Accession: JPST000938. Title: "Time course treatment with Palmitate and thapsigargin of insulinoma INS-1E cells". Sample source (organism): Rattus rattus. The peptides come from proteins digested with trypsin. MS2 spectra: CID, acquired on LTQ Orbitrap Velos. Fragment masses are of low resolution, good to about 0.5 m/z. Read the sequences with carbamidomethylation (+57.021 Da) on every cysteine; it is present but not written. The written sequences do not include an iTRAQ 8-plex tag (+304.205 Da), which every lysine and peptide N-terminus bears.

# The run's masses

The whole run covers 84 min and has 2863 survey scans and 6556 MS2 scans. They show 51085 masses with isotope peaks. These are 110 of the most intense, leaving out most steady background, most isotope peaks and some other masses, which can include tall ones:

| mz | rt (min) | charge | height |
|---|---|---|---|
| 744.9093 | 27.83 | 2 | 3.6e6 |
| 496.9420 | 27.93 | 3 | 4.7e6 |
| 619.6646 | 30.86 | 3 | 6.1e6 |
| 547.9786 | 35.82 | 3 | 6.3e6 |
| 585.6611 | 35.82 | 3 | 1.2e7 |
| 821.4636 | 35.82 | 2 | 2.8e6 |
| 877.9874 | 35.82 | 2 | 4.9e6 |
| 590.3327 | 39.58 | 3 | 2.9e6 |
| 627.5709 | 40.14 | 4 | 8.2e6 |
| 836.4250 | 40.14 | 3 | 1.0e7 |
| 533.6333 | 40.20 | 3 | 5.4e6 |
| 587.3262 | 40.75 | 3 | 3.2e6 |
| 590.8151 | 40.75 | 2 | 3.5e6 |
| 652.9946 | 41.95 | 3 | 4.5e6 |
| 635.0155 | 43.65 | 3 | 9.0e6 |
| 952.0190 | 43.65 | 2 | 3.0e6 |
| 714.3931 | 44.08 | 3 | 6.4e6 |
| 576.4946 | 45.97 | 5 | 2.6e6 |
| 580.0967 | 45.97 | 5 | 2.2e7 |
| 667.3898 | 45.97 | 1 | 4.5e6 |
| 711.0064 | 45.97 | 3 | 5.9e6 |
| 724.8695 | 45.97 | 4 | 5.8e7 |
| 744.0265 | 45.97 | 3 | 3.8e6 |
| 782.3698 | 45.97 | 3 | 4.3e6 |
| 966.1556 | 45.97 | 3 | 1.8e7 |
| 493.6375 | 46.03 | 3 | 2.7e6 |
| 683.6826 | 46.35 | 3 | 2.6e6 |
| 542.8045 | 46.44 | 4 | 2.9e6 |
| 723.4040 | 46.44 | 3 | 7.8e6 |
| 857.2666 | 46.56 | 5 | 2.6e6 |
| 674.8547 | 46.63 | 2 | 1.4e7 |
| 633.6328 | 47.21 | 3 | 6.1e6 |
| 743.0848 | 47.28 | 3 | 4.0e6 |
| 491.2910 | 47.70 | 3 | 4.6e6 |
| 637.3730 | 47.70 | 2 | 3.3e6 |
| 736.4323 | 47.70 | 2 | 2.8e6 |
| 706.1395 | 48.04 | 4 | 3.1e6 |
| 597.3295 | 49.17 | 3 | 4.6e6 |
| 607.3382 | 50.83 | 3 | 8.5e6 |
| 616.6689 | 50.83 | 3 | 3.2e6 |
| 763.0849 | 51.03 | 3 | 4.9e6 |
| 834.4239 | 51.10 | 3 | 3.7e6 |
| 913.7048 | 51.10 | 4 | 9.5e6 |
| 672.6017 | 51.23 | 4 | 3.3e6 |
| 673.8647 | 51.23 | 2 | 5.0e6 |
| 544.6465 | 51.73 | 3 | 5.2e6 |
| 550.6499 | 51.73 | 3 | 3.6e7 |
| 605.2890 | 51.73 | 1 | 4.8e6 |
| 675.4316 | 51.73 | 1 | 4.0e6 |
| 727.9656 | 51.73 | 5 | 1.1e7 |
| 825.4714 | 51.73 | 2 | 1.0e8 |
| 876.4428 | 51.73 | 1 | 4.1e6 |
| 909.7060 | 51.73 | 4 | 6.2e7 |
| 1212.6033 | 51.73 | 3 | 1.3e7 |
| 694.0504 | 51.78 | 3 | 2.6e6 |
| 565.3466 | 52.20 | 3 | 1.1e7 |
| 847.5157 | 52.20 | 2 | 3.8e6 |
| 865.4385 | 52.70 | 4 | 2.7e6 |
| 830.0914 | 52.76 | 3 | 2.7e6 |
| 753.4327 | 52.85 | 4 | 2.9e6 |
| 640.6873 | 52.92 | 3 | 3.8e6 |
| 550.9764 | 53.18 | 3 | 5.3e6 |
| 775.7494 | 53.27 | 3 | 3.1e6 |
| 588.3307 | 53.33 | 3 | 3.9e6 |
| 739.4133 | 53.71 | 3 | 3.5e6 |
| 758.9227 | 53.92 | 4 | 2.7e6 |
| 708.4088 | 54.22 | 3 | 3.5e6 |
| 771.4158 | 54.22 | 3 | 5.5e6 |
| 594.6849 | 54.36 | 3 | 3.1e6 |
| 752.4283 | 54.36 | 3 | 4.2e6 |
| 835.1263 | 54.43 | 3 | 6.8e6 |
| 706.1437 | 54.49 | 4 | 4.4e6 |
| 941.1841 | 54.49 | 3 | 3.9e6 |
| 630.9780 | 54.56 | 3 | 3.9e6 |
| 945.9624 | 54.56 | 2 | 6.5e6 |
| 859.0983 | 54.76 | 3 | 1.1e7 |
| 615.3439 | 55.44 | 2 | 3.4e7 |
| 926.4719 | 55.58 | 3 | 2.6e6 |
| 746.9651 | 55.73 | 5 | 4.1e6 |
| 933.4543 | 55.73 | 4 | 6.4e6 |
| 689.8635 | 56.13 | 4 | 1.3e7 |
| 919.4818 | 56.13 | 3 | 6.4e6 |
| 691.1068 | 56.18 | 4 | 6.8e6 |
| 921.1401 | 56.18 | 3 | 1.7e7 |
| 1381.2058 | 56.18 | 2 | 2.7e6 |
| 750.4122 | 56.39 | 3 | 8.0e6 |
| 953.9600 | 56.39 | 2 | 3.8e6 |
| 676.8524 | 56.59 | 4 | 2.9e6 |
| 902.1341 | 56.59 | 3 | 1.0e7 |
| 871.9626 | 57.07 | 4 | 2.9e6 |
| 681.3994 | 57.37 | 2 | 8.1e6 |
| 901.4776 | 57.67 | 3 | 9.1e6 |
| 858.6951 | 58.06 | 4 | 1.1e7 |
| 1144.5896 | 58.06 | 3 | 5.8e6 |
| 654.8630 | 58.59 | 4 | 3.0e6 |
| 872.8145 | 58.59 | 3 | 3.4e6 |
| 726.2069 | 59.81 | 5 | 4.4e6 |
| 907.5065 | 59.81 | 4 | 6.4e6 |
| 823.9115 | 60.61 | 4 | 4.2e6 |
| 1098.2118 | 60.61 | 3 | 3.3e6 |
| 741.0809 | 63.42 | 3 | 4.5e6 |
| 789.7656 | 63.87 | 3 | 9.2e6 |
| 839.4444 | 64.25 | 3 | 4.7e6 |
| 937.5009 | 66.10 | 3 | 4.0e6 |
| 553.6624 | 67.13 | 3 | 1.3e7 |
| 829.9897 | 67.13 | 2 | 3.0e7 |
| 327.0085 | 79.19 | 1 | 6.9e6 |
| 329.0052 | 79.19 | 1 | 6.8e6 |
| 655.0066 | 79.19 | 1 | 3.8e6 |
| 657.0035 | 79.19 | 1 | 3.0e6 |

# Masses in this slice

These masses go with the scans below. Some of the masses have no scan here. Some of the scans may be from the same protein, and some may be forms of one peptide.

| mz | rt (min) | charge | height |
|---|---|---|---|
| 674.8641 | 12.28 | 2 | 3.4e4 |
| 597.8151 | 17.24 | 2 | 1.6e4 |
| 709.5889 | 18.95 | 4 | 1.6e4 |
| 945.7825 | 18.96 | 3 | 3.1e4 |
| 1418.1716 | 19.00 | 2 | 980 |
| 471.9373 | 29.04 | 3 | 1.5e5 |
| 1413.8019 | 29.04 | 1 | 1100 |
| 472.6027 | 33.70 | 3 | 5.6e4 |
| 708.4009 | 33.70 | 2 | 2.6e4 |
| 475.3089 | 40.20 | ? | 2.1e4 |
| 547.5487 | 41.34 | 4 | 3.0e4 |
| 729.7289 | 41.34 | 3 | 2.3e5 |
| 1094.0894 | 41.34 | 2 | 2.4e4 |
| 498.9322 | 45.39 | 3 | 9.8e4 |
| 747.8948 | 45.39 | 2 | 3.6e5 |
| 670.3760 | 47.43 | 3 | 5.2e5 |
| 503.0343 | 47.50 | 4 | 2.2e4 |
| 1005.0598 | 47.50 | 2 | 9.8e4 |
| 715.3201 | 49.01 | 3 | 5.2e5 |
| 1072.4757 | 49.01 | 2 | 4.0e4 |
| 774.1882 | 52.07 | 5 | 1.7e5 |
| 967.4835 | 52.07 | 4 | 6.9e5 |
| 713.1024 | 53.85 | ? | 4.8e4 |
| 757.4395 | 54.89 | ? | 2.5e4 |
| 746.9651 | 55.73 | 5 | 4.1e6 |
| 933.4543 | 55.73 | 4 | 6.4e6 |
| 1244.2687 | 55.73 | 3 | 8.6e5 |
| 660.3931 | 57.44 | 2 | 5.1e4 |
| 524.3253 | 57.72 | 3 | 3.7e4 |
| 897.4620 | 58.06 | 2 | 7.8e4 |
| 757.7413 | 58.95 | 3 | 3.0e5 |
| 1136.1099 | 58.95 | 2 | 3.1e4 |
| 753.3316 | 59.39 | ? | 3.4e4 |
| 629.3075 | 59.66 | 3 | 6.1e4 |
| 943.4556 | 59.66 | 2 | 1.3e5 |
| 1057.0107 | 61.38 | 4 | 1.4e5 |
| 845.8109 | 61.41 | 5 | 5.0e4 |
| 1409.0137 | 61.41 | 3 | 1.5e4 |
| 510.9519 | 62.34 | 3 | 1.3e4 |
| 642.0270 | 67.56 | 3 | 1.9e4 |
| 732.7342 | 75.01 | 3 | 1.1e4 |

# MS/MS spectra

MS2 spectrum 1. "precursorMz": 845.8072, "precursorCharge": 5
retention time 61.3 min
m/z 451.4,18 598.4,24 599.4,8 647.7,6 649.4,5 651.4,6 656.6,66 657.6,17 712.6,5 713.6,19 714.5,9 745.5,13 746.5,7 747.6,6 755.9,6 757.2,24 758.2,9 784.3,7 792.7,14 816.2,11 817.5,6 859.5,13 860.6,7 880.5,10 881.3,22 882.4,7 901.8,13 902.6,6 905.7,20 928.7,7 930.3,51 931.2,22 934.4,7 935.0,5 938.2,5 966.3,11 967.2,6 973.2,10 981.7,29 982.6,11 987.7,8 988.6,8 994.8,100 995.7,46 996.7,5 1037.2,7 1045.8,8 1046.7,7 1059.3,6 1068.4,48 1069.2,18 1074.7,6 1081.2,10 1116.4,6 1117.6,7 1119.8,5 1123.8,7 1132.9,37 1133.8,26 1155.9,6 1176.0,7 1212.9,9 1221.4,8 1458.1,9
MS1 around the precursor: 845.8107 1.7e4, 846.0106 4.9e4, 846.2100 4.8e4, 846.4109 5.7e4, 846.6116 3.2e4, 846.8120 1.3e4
Candidate sequences: {"VFPDQFIHLGGDEVEFECW[Dioxidation]ASNPNIQNFM[Oxidation]K": "85%", "anything else": "15%"}
Protein: Beta-hexosaminidase subunit beta (Hexb, Q6AXR4, Rattus norvegicus)
Matched peaks: 451.4: y1; 598.4: y2; 599.4: y2 isotope; 656.6: y8++; 713.6: y9++; 745.5: y3; 746.5: y3 isotope; 757.2: y10++; 792.7: y11++; 816.2: b12++; 859.5: y4; 860.6: y4 isotope; 880.5: b13++; 901.8: y12++; 930.3: b14++; 981.7: y13++; 987.7: y5; 994.8: b15++; 1068.4: b16++; 1119.8: y15++; 1132.9: b17++; 1212.9: b18++; 1458.1: b22++

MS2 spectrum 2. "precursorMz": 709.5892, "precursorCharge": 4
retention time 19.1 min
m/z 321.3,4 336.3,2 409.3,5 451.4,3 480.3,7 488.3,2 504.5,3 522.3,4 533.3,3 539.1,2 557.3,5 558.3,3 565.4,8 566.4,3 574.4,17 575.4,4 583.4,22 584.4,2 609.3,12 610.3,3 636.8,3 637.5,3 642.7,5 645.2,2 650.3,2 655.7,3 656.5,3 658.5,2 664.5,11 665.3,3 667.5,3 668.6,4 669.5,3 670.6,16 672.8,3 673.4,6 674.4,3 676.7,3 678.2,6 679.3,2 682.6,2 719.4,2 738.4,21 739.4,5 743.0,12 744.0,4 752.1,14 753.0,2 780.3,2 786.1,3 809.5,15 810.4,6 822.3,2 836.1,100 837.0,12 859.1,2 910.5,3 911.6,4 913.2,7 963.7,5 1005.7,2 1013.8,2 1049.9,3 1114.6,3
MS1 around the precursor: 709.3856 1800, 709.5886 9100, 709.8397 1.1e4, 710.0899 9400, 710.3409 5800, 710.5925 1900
Candidate sequences: {"TSPEPQREDASPAPGTTAEEAM[Oxidation]SR": "99%"}
Protein: Large proline-rich protein BAG6 (Bag6, Q6MG49, Rattus norvegicus)
Matched peaks: 409.3: y3; 480.3: y4; 583.4: y11++; 609.3: y5; 610.3: y5 isotope; 667.5: y13++; 719.4: b4; 738.4: y6; 739.4: y6 isotope; 752.1: b11++; 809.5: y7; 810.4: y7 isotope; 836.1: b13++; 910.5: y8; 913.2: b15++

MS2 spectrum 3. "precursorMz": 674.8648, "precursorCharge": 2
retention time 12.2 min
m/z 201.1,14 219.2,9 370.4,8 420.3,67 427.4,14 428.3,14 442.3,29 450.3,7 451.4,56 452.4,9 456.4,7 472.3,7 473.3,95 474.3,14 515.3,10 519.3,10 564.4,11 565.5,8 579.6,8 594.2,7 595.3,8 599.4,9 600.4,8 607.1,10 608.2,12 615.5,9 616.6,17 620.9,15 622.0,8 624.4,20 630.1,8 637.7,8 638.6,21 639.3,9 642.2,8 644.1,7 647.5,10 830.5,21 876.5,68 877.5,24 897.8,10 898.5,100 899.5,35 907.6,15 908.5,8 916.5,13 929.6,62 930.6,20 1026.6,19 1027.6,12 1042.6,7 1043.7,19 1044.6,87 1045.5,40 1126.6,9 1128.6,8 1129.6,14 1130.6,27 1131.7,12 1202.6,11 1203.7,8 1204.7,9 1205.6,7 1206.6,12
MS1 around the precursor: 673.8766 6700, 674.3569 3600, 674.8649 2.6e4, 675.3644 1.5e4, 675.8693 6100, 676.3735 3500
Candidate sequences: no reliable match

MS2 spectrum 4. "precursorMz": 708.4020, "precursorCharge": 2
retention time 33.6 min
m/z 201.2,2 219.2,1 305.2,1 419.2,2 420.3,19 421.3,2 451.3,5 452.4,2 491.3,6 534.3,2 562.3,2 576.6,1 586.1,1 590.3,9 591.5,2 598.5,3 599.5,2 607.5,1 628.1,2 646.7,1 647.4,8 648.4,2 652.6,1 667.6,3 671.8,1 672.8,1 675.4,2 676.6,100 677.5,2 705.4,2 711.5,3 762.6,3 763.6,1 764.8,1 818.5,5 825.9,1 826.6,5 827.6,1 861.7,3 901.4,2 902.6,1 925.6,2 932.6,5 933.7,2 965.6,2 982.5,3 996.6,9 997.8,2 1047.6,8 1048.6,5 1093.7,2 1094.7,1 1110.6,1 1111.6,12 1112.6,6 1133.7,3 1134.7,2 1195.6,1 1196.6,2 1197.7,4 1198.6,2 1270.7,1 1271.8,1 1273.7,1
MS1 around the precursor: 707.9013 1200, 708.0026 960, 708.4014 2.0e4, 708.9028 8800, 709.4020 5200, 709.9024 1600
Candidate sequences: {"DAVDLM[Oxidation]K": "99%"}
Protein: Biphenyl hydrolase like (Bphl, F7FBS0, Rattus norvegicus)
Matched peaks: 420.3: b1; 421.3: b1 isotope; 451.3: y1; 452.4: y1 isotope; 491.3: b2; 590.3: b3; 591.5: b3 isotope; 598.5: y2; 705.4: b4; 711.5: y3; 818.5: b5; 826.6: y4; 827.6: y4 isotope; 925.6: y5; 965.6: b6; 996.6: y6; 997.8: y6 isotope

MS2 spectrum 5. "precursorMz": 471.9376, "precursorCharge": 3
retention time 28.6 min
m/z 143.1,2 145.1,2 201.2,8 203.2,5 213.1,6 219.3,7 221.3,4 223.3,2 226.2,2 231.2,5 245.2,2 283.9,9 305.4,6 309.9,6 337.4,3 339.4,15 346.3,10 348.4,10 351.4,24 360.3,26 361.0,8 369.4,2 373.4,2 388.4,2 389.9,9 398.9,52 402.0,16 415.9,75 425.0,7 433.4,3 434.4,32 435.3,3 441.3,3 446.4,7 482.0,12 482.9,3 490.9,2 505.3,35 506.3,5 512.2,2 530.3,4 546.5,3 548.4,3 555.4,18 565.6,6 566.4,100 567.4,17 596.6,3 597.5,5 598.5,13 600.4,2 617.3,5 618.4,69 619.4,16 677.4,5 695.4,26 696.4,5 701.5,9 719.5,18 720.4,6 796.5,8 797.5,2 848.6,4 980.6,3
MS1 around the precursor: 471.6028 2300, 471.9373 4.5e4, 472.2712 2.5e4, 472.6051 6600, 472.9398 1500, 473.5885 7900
Candidate sequences: {"EALTEDK": "99%"}
Protein: Ubiquitin-like modifier-activating enzyme 1 (Uba1, Q5U300, Rattus norvegicus)
Matched peaks: 226.2: y1++; 283.9: y2++; 348.4: y3++; 351.4: b4-H2O++; 360.3: b4++; 389.9: y4-H2O++; 398.9: y4++; 415.9: b5-H2O++; 433.4: y1-H2O; 434.4: b1; 435.3: b1 isotope; 482.0: y6-H2O++ or b6++; 490.9: y6++; 505.3: b2; 506.3: b2 isotope; 548.4: y2-H2O; 566.4: y2; 567.4: y2 isotope; 600.4: b3-H2O; 618.4: b3; 619.4: b3 isotope; 677.4: y3-H2O; 695.4: y3; 696.4: y3 isotope; 701.5: b4-H2O; 719.5: b4; 720.4: b4 isotope; 796.5: y4; 797.5: y4 isotope; 848.6: b5; 980.6: y6

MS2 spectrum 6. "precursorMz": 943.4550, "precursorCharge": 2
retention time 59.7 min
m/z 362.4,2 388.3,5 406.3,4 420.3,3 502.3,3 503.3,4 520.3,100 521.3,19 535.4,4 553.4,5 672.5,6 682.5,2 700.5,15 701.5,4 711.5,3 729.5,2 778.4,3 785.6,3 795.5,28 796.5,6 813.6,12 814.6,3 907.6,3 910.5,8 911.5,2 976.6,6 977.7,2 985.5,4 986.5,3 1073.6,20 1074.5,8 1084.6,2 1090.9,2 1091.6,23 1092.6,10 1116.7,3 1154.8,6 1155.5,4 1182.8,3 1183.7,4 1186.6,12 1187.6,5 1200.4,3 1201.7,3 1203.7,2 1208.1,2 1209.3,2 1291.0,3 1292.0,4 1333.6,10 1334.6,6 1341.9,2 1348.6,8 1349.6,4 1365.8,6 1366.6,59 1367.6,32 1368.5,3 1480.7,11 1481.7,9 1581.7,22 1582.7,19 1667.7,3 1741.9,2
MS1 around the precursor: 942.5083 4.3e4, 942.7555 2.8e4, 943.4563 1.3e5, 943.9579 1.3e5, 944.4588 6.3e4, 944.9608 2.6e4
Candidate sequences: {"TFFIYDCDPFTR": "99%"}
Protein: EF-hand domain containing 1 (Efhc1, A0ABK0LLR5, Rattus norvegicus)
Matched peaks: 406.3: b1; 502.3: y4-H2O; 503.3: y4-NH3; 520.3: y4; 521.3: y4 isotope; 535.4: b2-H2O; 553.4: b2; 672.5: a3; 682.5: b3-H2O; 700.5: b3; 701.5: b3 isotope; 778.4: y6-NH3; 785.6: a4; 795.5: y6 or b4-H2O; 813.6: b4; 814.6: b4 isotope; 910.5: y7; 911.5: y7 isotope; 976.6: b5; 977.7: b5 isotope; 1073.6: y8; 1074.5: y8 isotope; 1091.6: b6; 1092.6: b6 isotope; 1186.6: y9; 1187.6: y9 isotope; 1333.6: y10; 1334.6: y10 isotope; 1348.6: b8-H2O; 1349.6: b8-H2O isotope; 1366.6: b8; 1367.6: b8 isotope; 1480.7: y11; 1481.7: y11 isotope

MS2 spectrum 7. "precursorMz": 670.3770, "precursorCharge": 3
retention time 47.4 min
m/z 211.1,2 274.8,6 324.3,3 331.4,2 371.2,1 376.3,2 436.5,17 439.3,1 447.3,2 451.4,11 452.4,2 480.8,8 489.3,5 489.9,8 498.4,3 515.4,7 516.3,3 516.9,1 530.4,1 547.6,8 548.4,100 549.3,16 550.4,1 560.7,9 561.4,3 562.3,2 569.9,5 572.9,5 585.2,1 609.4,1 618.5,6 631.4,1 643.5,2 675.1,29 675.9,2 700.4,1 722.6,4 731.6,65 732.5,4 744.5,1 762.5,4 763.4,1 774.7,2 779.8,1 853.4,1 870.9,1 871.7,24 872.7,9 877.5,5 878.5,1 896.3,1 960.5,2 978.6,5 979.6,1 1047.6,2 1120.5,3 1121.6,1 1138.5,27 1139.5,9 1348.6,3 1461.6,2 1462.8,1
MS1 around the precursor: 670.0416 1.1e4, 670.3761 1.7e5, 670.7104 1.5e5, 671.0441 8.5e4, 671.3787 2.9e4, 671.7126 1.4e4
Candidate sequences: {"AADSLDTCPILPK": "99%"}
Protein: Zinc finger protein 512B (Zfp512b, A0A8I6AJD9, Rattus norvegicus)
Matched peaks: 274.8: y2++; 376.3: b1; 436.5: y5++; 447.3: b2; 451.4: y1; 452.4: y1 isotope; 480.8: b7-H2O++; 489.9: b7++; 548.4: y2; 549.3: y2 isotope; 560.7: b8-H2O++; 569.9: b8++; 618.5: b9++; 643.5: y3-H2O; 675.1: b10++; 722.6: b11-H2O++; 731.6: b11++; 762.5: b5; 763.4: b5 isotope; 871.7: y5; 872.7: y5 isotope; 877.5: b6; 878.5: b6 isotope; 960.5: b7-H2O; 978.6: b7; 979.6: b7 isotope; 1120.5: b8-H2O; 1121.6: b8-H2O isotope; 1138.5: b8; 1139.5: b8 isotope; 1348.6: b10

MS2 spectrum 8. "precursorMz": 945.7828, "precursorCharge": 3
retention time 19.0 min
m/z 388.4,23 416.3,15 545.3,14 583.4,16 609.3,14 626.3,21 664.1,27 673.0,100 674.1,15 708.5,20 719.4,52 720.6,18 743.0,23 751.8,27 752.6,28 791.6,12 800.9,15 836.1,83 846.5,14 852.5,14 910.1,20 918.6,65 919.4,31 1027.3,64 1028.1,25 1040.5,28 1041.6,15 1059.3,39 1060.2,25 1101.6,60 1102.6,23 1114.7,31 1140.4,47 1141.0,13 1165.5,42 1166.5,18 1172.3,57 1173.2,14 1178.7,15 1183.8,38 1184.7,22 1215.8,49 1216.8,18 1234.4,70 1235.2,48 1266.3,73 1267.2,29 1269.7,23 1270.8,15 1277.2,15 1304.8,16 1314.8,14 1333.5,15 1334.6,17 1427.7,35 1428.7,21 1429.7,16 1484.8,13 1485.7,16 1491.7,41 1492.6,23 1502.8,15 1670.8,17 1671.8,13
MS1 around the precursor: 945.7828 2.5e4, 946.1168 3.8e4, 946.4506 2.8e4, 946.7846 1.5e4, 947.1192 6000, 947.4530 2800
The same neutral mass as scan 2, in a different charge state and at about the same time. Recurring here: scan 2's b4, b11++, b13++, y5 and y11++.
Candidate sequences: {"TSPEPQREDASPAPGTTAEEAM[Oxidation]SR": "90%"}
Protein: Large proline-rich protein BAG6 (Bag6, Q6MG49, Rattus norvegicus)
Matched peaks: 583.4: y11++; 609.3: y5; 673.0: b9++; 708.5: b10++; 719.4: b4; 720.6: b4 isotope; 751.8: b11++; 791.6: b12-H2O++; 836.1: b13++; 1040.5: b18-H2O++; 1059.3: y20++; 1165.5: y11; 1166.5: y11 isotope; 1172.3: y22++; 1178.7: b20++; 1215.8: y23++; 1333.5: y13; 1484.8: b11-H2O; 1485.7: b11-NH3; 1491.7: y15; 1492.6: y15 isotope; 1502.8: b11; 1670.8: b13; 1671.8: b13 isotope

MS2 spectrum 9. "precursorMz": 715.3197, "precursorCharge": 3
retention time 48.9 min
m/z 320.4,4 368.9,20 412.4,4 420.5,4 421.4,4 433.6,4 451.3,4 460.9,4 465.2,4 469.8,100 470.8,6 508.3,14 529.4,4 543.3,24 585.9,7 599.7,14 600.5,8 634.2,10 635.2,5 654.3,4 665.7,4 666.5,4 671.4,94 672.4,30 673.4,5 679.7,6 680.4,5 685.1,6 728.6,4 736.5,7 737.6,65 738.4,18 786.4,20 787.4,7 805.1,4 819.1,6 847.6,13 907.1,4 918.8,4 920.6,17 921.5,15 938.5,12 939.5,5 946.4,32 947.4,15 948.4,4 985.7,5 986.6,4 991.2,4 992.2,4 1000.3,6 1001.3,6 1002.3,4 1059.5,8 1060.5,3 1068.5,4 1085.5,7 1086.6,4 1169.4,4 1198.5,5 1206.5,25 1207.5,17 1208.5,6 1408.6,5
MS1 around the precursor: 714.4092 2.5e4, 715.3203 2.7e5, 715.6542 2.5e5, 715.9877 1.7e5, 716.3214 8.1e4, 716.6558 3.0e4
Candidate sequences: {"CRDSDFLCDYGFER": "99%"}
Protein: Sortilin-related VPS10 domain containing receptor 2 (Sorcs2, D3ZW09, Rattus norvegicus)
Matched peaks: 368.9: b3++; 412.4: b4++; 451.3: y3; 469.8: b5++; 508.3: y4; 543.3: b6++; 599.7: b7++; 654.3: y5-NH3; 671.4: y5; 672.4: y5 isotope; 736.5: b3; 737.6: b9++; 786.4: y6; 787.4: y6 isotope; 819.1: b10++; 847.6: b11++; 938.5: b5; 939.5: b5 isotope; 946.4: y7; 947.4: y7 isotope; 1059.5: y8; 1060.5: y8 isotope; 1068.5: b6-NH3; 1085.5: b6; 1086.6: b6 isotope; 1198.5: b7; 1206.5: y9; 1207.5: y9 isotope; 1408.6: y11

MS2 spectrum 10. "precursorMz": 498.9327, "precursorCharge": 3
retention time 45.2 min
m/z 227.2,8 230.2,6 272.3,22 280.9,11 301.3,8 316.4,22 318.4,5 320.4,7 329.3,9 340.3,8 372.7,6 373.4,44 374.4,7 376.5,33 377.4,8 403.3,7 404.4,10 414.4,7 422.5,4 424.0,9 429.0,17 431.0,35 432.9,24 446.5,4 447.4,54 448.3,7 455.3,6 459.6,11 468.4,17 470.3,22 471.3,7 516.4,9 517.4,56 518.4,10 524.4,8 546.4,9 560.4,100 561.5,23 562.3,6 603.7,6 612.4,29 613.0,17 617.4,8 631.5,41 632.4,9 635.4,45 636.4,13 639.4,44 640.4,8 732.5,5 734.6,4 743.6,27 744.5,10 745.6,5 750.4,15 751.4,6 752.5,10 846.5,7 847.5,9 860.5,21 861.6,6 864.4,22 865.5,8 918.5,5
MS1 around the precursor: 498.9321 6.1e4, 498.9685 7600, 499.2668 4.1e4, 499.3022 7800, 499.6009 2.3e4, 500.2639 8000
Candidate sequences: {"AALANDFDTPR": "99%"}
Protein: cysteine--tRNA ligase (Cars2, A0A8I5ZXZ9, Rattus norvegicus)
Matched peaks: 272.3: y2; 318.4: y5++; 373.4: y3 or b5++; 431.0: b6++; 432.9: y7++; 447.4: b2; 448.3: b2 isotope; 468.4: y8++; 470.3: y4-H2O; 560.4: b3 or y10++; 612.4: b9++; 617.4: y5-H2O; 631.5: b4; 632.4: b4 isotope; 635.4: y5; 636.4: y5 isotope; 750.4: y6; 751.4: y6 isotope; 846.5: y7-H2O; 860.5: b6; 861.6: b6 isotope; 864.4: y7; 865.5: y7 isotope; 918.5: y8-NH3

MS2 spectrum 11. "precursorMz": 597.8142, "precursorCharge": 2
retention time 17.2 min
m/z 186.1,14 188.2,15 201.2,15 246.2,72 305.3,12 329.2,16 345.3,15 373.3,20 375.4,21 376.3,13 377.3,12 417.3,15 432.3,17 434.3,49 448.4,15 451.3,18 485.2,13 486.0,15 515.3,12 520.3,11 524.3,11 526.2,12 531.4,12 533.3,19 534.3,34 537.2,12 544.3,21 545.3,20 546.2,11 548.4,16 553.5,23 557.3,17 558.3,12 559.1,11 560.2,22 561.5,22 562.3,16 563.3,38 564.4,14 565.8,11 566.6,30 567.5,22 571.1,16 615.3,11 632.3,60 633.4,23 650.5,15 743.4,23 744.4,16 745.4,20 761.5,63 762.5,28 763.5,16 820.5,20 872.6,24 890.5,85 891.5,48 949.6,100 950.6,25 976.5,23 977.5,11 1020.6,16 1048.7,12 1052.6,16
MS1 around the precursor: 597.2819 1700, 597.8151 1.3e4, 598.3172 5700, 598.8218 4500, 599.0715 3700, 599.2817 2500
Candidate sequences: {"EESLGEAR": "99%"}
Protein: Spectrin beta chain, non-erythrocytic 2 (Sptbn2, Q9QWN8, Rattus norvegicus)
Matched peaks: 246.2: y2; 375.4: y3; 432.3: y4; 434.3: b1; 563.3: b2; 564.4: b2 isotope; 615.3: y6-NH3; 632.3: y6; 633.4: y6 isotope; 650.5: b3; 743.4: y7-H2O; 745.4: b4-H2O; 761.5: y7; 762.5: y7 isotope; 820.5: b5; 949.6: b6; 950.6: b6 isotope; 1020.6: b7

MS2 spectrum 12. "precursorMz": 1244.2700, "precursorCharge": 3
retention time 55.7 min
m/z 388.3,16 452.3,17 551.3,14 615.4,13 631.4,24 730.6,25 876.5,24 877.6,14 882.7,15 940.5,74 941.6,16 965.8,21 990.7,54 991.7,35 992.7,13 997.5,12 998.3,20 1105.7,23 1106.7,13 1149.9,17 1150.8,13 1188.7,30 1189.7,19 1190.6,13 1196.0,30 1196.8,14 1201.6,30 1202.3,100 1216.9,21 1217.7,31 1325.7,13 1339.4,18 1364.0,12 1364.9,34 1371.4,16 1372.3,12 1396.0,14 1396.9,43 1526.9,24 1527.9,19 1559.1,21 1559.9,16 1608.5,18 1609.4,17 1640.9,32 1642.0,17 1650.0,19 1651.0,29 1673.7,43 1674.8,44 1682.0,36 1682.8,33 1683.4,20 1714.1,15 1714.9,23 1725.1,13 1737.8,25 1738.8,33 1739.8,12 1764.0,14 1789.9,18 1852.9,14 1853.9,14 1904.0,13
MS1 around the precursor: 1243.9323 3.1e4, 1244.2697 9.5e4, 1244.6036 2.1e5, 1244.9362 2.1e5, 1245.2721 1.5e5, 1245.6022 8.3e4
Candidate sequences: {"M[Oxidation]YPIDFEKDDDSNFHM[Oxidation]DFIVAASNLR": "90%"}
Protein: Ubiquitin-like modifier-activating enzyme 1 (Uba1, Q5U300, Rattus norvegicus)
Matched peaks: 452.3: b1; 551.3: y14+++; 615.4: b2; 631.4: y6; 730.6: y7; 882.7: b9++; 940.5: b5; 941.6: b5 isotope; 990.7: y9; 991.7: y9 isotope; 997.5: b11++; 1105.7: y10; 1106.7: y10 isotope; 1188.7: a7; 1371.4: b17++; 1559.1: y24++; 1651.0: y14; 1737.8: y15; 1738.8: y15 isotope; 1764.0: b9; 1852.9: y16; 1853.9: y16 isotope

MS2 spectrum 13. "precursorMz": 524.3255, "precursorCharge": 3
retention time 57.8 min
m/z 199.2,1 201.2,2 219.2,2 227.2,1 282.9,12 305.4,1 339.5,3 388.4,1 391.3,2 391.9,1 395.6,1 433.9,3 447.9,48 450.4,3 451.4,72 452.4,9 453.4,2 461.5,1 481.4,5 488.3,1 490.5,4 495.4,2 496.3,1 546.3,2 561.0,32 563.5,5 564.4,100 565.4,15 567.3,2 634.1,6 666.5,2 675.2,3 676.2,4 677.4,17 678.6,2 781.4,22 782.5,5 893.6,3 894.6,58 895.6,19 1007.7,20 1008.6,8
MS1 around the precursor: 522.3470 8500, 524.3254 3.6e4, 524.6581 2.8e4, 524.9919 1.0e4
Candidate sequences: {"DFVDLIIK": "99%"}
Protein: Protein phosphatase 6, regulatory subunit 3 (Ppp6r3, A0ABK0LZ23, Rattus norvegicus)
Matched peaks: 282.9: y2++; 339.5: y3++; 391.3: b4++; 447.9: b5++; 451.4: y1; 452.4: y1 isotope; 495.4: b6-H2O++; 561.0: b7++; 564.4: y2; 565.4: y2 isotope; 567.3: b2; 666.5: b3; 677.4: y3; 781.4: b4; 782.5: b4 isotope; 894.6: b5; 895.6: b5 isotope; 1007.7: b6; 1008.6: b6 isotope

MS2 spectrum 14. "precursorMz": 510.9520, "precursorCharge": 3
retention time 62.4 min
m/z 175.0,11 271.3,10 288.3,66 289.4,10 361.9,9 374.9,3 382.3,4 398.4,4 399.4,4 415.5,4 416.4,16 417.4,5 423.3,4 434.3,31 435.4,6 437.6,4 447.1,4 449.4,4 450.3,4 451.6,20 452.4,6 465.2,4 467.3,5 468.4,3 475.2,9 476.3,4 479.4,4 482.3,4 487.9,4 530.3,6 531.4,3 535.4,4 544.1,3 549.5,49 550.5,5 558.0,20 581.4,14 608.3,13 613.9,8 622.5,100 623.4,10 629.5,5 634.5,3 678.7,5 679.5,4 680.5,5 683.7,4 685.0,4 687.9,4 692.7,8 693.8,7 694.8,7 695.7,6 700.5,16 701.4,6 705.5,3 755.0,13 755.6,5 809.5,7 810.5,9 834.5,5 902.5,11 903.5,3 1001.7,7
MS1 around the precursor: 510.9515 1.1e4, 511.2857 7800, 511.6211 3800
Candidate sequences: {"EFVEAVLELR + a sodium ion in place of a proton (+21.982 Da) (site open)": "90%"}
Protein: Core histone macro-H2A.1 (Macroh2a1, Q02874, Rattus norvegicus)
Matched peaks: 175.0: y1; 271.3: y2-NH3; 288.3: y2; 416.4: b4++; 434.3: b1; 435.4: b1 isotope; 451.6: b5++; 549.5: y9++; 558.0: b7++; 581.4: b2; 622.5: b8++; 629.5: y5; 680.5: b3; 700.5: y6; 701.4: y6 isotope; 834.5: y7-NH3; 902.5: b5; 903.5: b5 isotope; 1001.7: b6

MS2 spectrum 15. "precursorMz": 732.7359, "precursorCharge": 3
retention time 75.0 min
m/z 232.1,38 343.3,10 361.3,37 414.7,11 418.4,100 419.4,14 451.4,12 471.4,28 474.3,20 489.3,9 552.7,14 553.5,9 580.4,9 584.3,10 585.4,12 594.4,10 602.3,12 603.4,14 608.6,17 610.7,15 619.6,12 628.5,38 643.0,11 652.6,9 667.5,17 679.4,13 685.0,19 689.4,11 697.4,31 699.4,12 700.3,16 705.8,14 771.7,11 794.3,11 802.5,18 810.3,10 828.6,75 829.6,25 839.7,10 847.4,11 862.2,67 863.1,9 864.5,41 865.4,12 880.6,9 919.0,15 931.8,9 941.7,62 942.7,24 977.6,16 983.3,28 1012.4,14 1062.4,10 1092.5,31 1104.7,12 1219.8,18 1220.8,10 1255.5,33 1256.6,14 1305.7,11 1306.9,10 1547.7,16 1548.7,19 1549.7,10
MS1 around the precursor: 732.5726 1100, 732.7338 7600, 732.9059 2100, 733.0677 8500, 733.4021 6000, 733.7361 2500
Candidate sequences: {"IPSLIIYDIM[Oxidation]NELEGR": "99%"}
Protein: Small ribosomal subunit protein mS39 (Ptcd3, A0A8I6ANU2, Rattus norvegicus)
Matched peaks: 232.1: y2; 343.3: y3-H2O; 361.3: y3; 418.4: b1; 419.4: b1 isotope; 474.3: y4; 489.3: y8++; 585.4: y5-H2O; 603.4: y5; 610.7: b8++; 628.5: y10++; 685.0: y11++; 699.4: y6-H2O; 828.6: b5; 829.6: b5 isotope; 862.2: b12++; 864.5: y7; 865.4: y7 isotope; 941.7: b6; 942.7: b6 isotope; 977.6: y8; 983.3: b14++; 1092.5: y9; 1104.7: b7; 1219.8: b8; 1220.8: b8 isotope; 1255.5: y10; 1256.6: y10 isotope

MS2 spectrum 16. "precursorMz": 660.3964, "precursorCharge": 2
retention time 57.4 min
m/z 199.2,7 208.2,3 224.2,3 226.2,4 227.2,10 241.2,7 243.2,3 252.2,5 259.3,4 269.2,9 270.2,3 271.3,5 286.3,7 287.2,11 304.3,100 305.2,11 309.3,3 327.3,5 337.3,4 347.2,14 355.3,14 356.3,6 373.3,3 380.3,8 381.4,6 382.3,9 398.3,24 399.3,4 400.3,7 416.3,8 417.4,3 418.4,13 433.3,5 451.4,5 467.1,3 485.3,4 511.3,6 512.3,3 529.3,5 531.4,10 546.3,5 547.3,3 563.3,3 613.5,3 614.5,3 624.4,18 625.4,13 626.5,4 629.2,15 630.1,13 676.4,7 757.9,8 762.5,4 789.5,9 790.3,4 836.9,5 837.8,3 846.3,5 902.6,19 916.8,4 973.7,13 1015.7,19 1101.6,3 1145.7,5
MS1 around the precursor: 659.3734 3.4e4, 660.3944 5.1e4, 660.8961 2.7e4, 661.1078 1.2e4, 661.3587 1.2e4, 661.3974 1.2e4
Candidate sequences: {"LIEELAATR": "90%"}
Protein: HECT and RLD domain containing E3 ubiquitin protein ligase family member 1 (Herc1, A0A0G2JTT6, Rattus norvegicus)
Matched peaks: 259.3: y2-NH3; 347.2: y3; 400.3: y4-H2O; 418.4: b1 or y4; 531.4: y5 or b2; 789.5: y7; 790.3: y7 isotope; 902.6: y8 or b5; 973.7: b6; 1145.7: b8

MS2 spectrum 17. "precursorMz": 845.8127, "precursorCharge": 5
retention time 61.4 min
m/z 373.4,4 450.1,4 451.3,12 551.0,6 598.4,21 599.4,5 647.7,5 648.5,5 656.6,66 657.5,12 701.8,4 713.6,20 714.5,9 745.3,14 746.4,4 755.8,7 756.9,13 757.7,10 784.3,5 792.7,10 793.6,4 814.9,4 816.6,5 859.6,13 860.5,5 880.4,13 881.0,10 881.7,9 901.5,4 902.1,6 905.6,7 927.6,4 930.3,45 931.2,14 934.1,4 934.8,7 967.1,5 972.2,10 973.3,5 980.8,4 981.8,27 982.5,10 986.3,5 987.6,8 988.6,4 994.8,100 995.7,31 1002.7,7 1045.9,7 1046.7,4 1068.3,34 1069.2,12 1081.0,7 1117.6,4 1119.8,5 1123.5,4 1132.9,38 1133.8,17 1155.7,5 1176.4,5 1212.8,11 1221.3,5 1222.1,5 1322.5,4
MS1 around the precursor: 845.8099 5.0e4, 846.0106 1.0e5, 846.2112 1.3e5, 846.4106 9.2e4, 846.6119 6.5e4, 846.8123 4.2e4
The same precursor as scan 1 and at about the same time. Recurring here: that scan's y5, y8++, y9++, y10++, y11++, y12++, y13++ and y15++.
Candidate sequences: {"VFPDQFIHLGGDEVEFECW[Dioxidation]ASNPNIQNFM[Oxidation]K": "85%", "anything else": "15%"}
Protein: Beta-hexosaminidase subunit beta (Hexb, Q6AXR4, Rattus norvegicus)
Matched peaks: 451.3: y1; 551.0: y6++; 598.4: y2; 599.4: y2 isotope; 656.6: y8++; 713.6: y9++; 745.3: y3; 746.4: y3 isotope; 756.9: y10++; 792.7: y11++; 859.6: y4; 860.5: y4 isotope; 880.4: b13++; 901.5: y12++; 930.3: b14++; 981.8: y13++; 987.6: y5; 988.6: y5 isotope; 994.8: b15++; 1068.3: b16++; 1119.8: y15++; 1132.9: b17++; 1212.8: b18++

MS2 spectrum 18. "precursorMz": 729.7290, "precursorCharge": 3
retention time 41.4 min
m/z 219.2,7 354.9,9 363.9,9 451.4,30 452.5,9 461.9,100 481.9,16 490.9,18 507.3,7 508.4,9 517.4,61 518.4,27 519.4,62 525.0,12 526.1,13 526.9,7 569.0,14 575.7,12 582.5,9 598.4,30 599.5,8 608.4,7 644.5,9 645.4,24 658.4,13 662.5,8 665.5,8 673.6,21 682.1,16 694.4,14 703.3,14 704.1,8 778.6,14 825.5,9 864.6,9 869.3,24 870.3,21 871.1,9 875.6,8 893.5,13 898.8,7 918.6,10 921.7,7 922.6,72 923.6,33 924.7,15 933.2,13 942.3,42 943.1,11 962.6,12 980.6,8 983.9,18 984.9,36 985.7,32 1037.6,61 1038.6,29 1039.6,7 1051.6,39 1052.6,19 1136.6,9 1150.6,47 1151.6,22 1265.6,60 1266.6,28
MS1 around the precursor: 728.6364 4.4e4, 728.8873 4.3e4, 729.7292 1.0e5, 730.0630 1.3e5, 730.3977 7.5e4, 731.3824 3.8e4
Candidate sequences: {"TTTGLDSAVDPVQM[Oxidation]K": "99%"}
Protein: ATP-dependent zinc metalloprotease YME1L1 (Yme1l1, Q925S8, Rattus norvegicus)
Matched peaks: 363.9: y3++; 451.4: y1; 452.5: y1 isotope; 461.9: y5++; 481.9: b7-H2O++; 490.9: b7++; 507.3: b2; 517.4: b8-H2O++; 519.4: y6++; 569.0: y7++; 598.4: y2; 599.5: y2 isotope; 608.4: b3; 665.5: b4; 682.1: b11++; 778.6: b5; 825.5: y4; 869.3: b14++; 875.6: b6-H2O; 893.5: b6; 922.6: y5; 923.6: y5 isotope; 962.6: b7-H2O; 980.6: b7; 1037.6: y6; 1038.6: y6 isotope; 1051.6: b8; 1052.6: b8 isotope; 1136.6: y7; 1150.6: b9; 1151.6: b9 isotope; 1265.6: b10; 1266.6: b10 isotope

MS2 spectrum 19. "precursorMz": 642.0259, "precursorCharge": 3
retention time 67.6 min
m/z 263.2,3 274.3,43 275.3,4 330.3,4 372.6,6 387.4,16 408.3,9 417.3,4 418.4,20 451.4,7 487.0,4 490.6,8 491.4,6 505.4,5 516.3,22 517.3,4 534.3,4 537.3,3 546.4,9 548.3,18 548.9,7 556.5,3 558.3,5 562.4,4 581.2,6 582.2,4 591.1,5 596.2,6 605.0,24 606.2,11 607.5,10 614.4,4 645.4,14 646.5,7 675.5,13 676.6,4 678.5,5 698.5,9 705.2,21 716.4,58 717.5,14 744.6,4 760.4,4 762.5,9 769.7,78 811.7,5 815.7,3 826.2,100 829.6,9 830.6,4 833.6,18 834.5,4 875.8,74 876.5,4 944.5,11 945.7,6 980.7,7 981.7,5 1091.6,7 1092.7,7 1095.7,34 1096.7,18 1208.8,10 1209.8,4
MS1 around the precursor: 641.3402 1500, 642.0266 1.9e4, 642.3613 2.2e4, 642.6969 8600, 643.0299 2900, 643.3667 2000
Candidate sequences: {"LSGLSAFDIAEELVR": "99%"}
Protein: Methyl-CpG binding domain protein 3 (Mbd3, F7EY92, Rattus norvegicus)
Matched peaks: 274.3: y2; 387.4: y3; 418.4: b1; 505.4: b2; 516.3: y4; 517.3: y4 isotope; 546.4: y9++; 548.3: b8++; 562.4: b3; 605.0: b9++; 645.4: y5; 646.5: y5 isotope; 675.5: b4; 676.6: b4 isotope; 698.5: y6-H2O; 705.2: b11++; 716.4: y6; 717.5: y6 isotope; 762.5: b5; 769.7: b12++; 826.2: b13++; 829.6: y7; 830.6: y7 isotope; 833.6: b6; 834.5: b6 isotope; 875.8: b14++; 944.5: y8; 945.7: y8 isotope; 980.7: b7; 1091.6: y9; 1095.7: b8; 1096.7: b8 isotope; 1208.8: b9; 1209.8: b9 isotope

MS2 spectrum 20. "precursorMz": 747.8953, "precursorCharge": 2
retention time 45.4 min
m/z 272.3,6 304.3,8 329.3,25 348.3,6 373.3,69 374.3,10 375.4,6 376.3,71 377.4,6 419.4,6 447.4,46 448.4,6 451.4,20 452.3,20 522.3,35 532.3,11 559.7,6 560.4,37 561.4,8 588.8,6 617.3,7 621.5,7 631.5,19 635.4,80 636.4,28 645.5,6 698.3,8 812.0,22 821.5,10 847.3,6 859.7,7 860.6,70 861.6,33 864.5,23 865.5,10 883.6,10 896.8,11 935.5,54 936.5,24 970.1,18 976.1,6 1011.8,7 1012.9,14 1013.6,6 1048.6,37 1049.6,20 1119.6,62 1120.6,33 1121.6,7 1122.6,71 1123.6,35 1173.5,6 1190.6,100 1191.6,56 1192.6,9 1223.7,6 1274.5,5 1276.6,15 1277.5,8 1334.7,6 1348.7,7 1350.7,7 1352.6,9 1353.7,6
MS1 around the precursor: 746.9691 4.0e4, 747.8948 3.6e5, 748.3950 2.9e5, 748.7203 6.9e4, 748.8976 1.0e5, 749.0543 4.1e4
Same neutral mass as scan 10, in a different charge state and at about the same time. Shared peaks include that scan's b2, b4, b6, y2, y5 and y7.
Candidate sequences: {"AALANDFDTPR": "99%"}
Protein: cysteine--tRNA ligase (Cars2, A0A8I5ZXZ9, Rattus norvegicus)
Matched peaks: 272.3: y2; 348.3: a1; 373.3: y3; 374.3: y3 isotope; 376.3: b1; 377.4: b1 isotope; 419.4: a2; 447.4: b2; 448.4: b2 isotope; 560.4: b3; 561.4: b3 isotope; 617.3: y5-H2O; 631.5: b4; 635.4: y5; 636.4: y5 isotope; 860.6: b6; 861.6: b6 isotope; 864.5: y7; 865.5: y7 isotope; 935.5: y8; 936.5: y8 isotope; 1048.6: y9; 1049.6: y9 isotope; 1119.6: y10; 1120.6: y10 isotope; 1122.6: b8; 1123.6: b8 isotope; 1223.7: b9

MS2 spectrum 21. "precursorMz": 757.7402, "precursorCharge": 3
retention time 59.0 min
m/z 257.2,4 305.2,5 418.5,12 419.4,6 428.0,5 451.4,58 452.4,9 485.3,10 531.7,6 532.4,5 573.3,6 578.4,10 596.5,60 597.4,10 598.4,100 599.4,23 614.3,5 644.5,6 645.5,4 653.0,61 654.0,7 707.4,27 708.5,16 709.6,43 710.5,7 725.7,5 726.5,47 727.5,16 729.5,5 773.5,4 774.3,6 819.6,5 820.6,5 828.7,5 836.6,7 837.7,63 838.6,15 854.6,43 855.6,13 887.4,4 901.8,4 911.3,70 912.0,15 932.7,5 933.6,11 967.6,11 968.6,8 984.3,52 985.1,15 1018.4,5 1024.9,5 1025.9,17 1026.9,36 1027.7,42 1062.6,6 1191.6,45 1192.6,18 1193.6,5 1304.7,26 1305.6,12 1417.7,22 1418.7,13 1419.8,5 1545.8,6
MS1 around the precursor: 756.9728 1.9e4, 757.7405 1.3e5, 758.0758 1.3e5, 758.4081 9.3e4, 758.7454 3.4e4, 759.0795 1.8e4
Candidate sequences: {"LCEPEEELLQQFK": "99%"}
Protein: Inner nuclear membrane protein Man1 (Lemd3, A0A8I6GK62, Rattus norvegicus)
Matched peaks: 428.0: y4++; 451.4: y1; 452.4: y1 isotope; 578.4: b2; 596.5: b7++; 598.4: y2; 599.4: y2 isotope; 653.0: b8++; 707.4: b3; 709.6: b9++; 726.5: y3; 727.5: y3 isotope; 773.5: b10++; 836.6: y4-H2O; 837.7: b11++; 854.6: y4; 855.6: y4 isotope; 911.3: b12++; 933.6: b5; 967.6: y5; 968.6: y5 isotope; 1062.6: b6; 1191.6: b7; 1192.6: b7 isotope; 1304.7: b8; 1305.6: b8 isotope; 1417.7: b9; 1418.7: b9 isotope; 1545.8: b10

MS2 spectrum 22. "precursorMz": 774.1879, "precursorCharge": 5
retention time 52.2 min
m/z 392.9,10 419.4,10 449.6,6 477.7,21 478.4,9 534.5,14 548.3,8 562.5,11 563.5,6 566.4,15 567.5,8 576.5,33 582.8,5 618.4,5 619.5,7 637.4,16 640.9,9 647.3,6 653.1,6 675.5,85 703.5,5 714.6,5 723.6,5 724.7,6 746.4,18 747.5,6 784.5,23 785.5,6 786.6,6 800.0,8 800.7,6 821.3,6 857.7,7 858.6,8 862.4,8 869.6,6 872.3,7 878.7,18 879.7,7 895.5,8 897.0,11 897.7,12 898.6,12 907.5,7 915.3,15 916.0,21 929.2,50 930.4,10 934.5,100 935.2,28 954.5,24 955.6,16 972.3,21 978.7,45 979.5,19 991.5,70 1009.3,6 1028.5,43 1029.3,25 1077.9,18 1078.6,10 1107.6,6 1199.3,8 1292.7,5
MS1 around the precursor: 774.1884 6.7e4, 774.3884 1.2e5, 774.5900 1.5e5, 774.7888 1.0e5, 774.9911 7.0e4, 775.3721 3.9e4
Candidate sequences: {"NFAM[Oxidation]IGLGCGEGGEVVVTDM[Oxidation]DTIEKSNLNR": "98%"}
Protein: Ubiquitin-like modifier-activating enzyme 1 (Uba1, Q5U300, Rattus norvegicus)
Matched peaks: 392.9: b4++; 419.4: b1; 534.5: b7++; 548.3: b2-H2O; 566.4: b2; 619.5: b3-H2O; 637.4: b3; 784.5: b4; 785.5: b4 isotope; 878.7: y12++; 915.3: y22+++; 929.2: y13++; 934.5: y23+++; 954.5: b6; 955.6: b6 isotope; 972.3: y24+++; 978.7: y14++; 1028.5: y15++; 1077.9: y16++ or y27+++; 1107.6: b8-NH3; 1199.3: y19++

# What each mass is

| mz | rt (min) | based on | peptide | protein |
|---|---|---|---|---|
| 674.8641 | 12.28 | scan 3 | unknown | - |
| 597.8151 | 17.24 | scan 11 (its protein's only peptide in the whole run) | EESLGEAR | Sptbn2 (rests on one peptide) |
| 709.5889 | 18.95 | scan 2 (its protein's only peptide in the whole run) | TSPEPQREDASPAPGTTAEEAM[Oxidation]SR | Bag6 (rests on one peptide) |
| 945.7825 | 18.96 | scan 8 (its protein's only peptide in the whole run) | TSPEPQREDASPAPGTTAEEAM[Oxidation]SR | Bag6 (rests on one peptide) |
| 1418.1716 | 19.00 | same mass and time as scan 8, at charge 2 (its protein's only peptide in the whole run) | TSPEPQREDASPAPGTTAEEAM[Oxidation]SR | Bag6 (rests on one peptide) |
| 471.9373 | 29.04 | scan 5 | EALTEDK | Uba1 |
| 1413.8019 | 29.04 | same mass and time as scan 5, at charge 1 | EALTEDK | Uba1 |
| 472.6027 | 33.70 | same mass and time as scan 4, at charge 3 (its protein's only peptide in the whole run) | DAVDLM[Oxidation]K | Bphl (rests on one peptide) |
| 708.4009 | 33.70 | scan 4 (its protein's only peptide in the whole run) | DAVDLM[Oxidation]K | Bphl (rests on one peptide) |
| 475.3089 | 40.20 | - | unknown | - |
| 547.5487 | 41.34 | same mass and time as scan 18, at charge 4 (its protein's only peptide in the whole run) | TTTGLDSAVDPVQM[Oxidation]K | Yme1l1 (rests on one peptide) |
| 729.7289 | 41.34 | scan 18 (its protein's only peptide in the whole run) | TTTGLDSAVDPVQM[Oxidation]K | Yme1l1 (rests on one peptide) |
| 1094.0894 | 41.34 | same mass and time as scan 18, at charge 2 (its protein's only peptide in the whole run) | TTTGLDSAVDPVQM[Oxidation]K | Yme1l1 (rests on one peptide) |
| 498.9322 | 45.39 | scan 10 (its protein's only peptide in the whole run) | AALANDFDTPR | Cars2 (rests on one peptide) |
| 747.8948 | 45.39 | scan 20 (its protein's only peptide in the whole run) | AALANDFDTPR | Cars2 (rests on one peptide) |
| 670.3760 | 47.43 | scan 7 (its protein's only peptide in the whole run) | AADSLDTCPILPK | Zfp512b (rests on one peptide) |
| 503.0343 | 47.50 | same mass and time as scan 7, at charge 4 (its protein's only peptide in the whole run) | AADSLDTCPILPK | Zfp512b (rests on one peptide) |
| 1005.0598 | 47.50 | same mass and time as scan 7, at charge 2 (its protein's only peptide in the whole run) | AADSLDTCPILPK | Zfp512b (rests on one peptide) |
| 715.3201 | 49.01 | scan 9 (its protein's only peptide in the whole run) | CRDSDFLCDYGFER | Sorcs2 (rests on one peptide) |
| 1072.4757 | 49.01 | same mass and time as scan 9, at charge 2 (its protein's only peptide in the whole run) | CRDSDFLCDYGFER | Sorcs2 (rests on one peptide) |
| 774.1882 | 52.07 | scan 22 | NFAM[Oxidation]IGLGCGEGGEVVVTDM[Oxidation]DTIEKSNLNR | Uba1 |
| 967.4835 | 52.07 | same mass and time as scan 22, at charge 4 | NFAM[Oxidation]IGLGCGEGGEVVVTDM[Oxidation]DTIEKSNLNR | Uba1 |
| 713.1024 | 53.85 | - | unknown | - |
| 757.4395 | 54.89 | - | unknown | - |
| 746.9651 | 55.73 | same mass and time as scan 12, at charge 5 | M[Oxidation]YPIDFEKDDDSNFHM[Oxidation]DFIVAASNLR | Uba1 |
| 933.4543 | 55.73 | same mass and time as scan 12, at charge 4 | M[Oxidation]YPIDFEKDDDSNFHM[Oxidation]DFIVAASNLR | Uba1 |
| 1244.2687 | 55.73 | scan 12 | M[Oxidation]YPIDFEKDDDSNFHM[Oxidation]DFIVAASNLR | Uba1 |
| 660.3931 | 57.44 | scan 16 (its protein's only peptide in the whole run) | LIEELAATR | Herc1 (rests on one peptide) |
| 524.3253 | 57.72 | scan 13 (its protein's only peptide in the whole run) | DFVDLIIK | Ppp6r3 (rests on one peptide) |
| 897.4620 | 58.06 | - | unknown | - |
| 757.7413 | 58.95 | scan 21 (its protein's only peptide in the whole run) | LCEPEEELLQQFK | Lemd3 (rests on one peptide) |
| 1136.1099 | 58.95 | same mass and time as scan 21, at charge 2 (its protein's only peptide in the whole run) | LCEPEEELLQQFK | Lemd3 (rests on one peptide) |
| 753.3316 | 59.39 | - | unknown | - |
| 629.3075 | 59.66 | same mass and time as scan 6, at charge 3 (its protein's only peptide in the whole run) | TFFIYDCDPFTR | Efhc1 (rests on one peptide) |
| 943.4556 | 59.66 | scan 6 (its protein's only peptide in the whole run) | TFFIYDCDPFTR | Efhc1 (rests on one peptide) |
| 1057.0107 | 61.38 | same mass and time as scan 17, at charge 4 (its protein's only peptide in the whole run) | VFPDQFIHLGGDEVEFECW[Dioxidation]ASNPNIQNFM[Oxidation]K | Hexb (rests on one peptide) |
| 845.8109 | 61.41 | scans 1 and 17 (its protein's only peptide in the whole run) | VFPDQFIHLGGDEVEFECW[Dioxidation]ASNPNIQNFM[Oxidation]K | Hexb (rests on one peptide) |
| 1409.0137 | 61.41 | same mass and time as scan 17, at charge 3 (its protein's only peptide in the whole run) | VFPDQFIHLGGDEVEFECW[Dioxidation]ASNPNIQNFM[Oxidation]K | Hexb (rests on one peptide) |
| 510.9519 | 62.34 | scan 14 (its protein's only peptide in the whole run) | EFVEAVLELR, carrying a sodium ion in place of a proton (+21.982 Da) at an undetermined site | Macroh2a1 (rests on one peptide) |
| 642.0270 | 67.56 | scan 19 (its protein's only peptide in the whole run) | LSGLSAFDIAEELVR | Mbd3 (rests on one peptide) |
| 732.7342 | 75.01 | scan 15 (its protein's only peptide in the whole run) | IPSLIIYDIM[Oxidation]NELEGR | Ptcd3 (rests on one peptide) |

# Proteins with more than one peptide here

- Scans 5, 12 and 22: 3 peptides of Ubiquitin-like modifier-activating enzyme 1 (Uba1, Q5U300, Rattus norvegicus). These scans cover residues 437-443, 486-515 and 844-869 of its 1058 residues.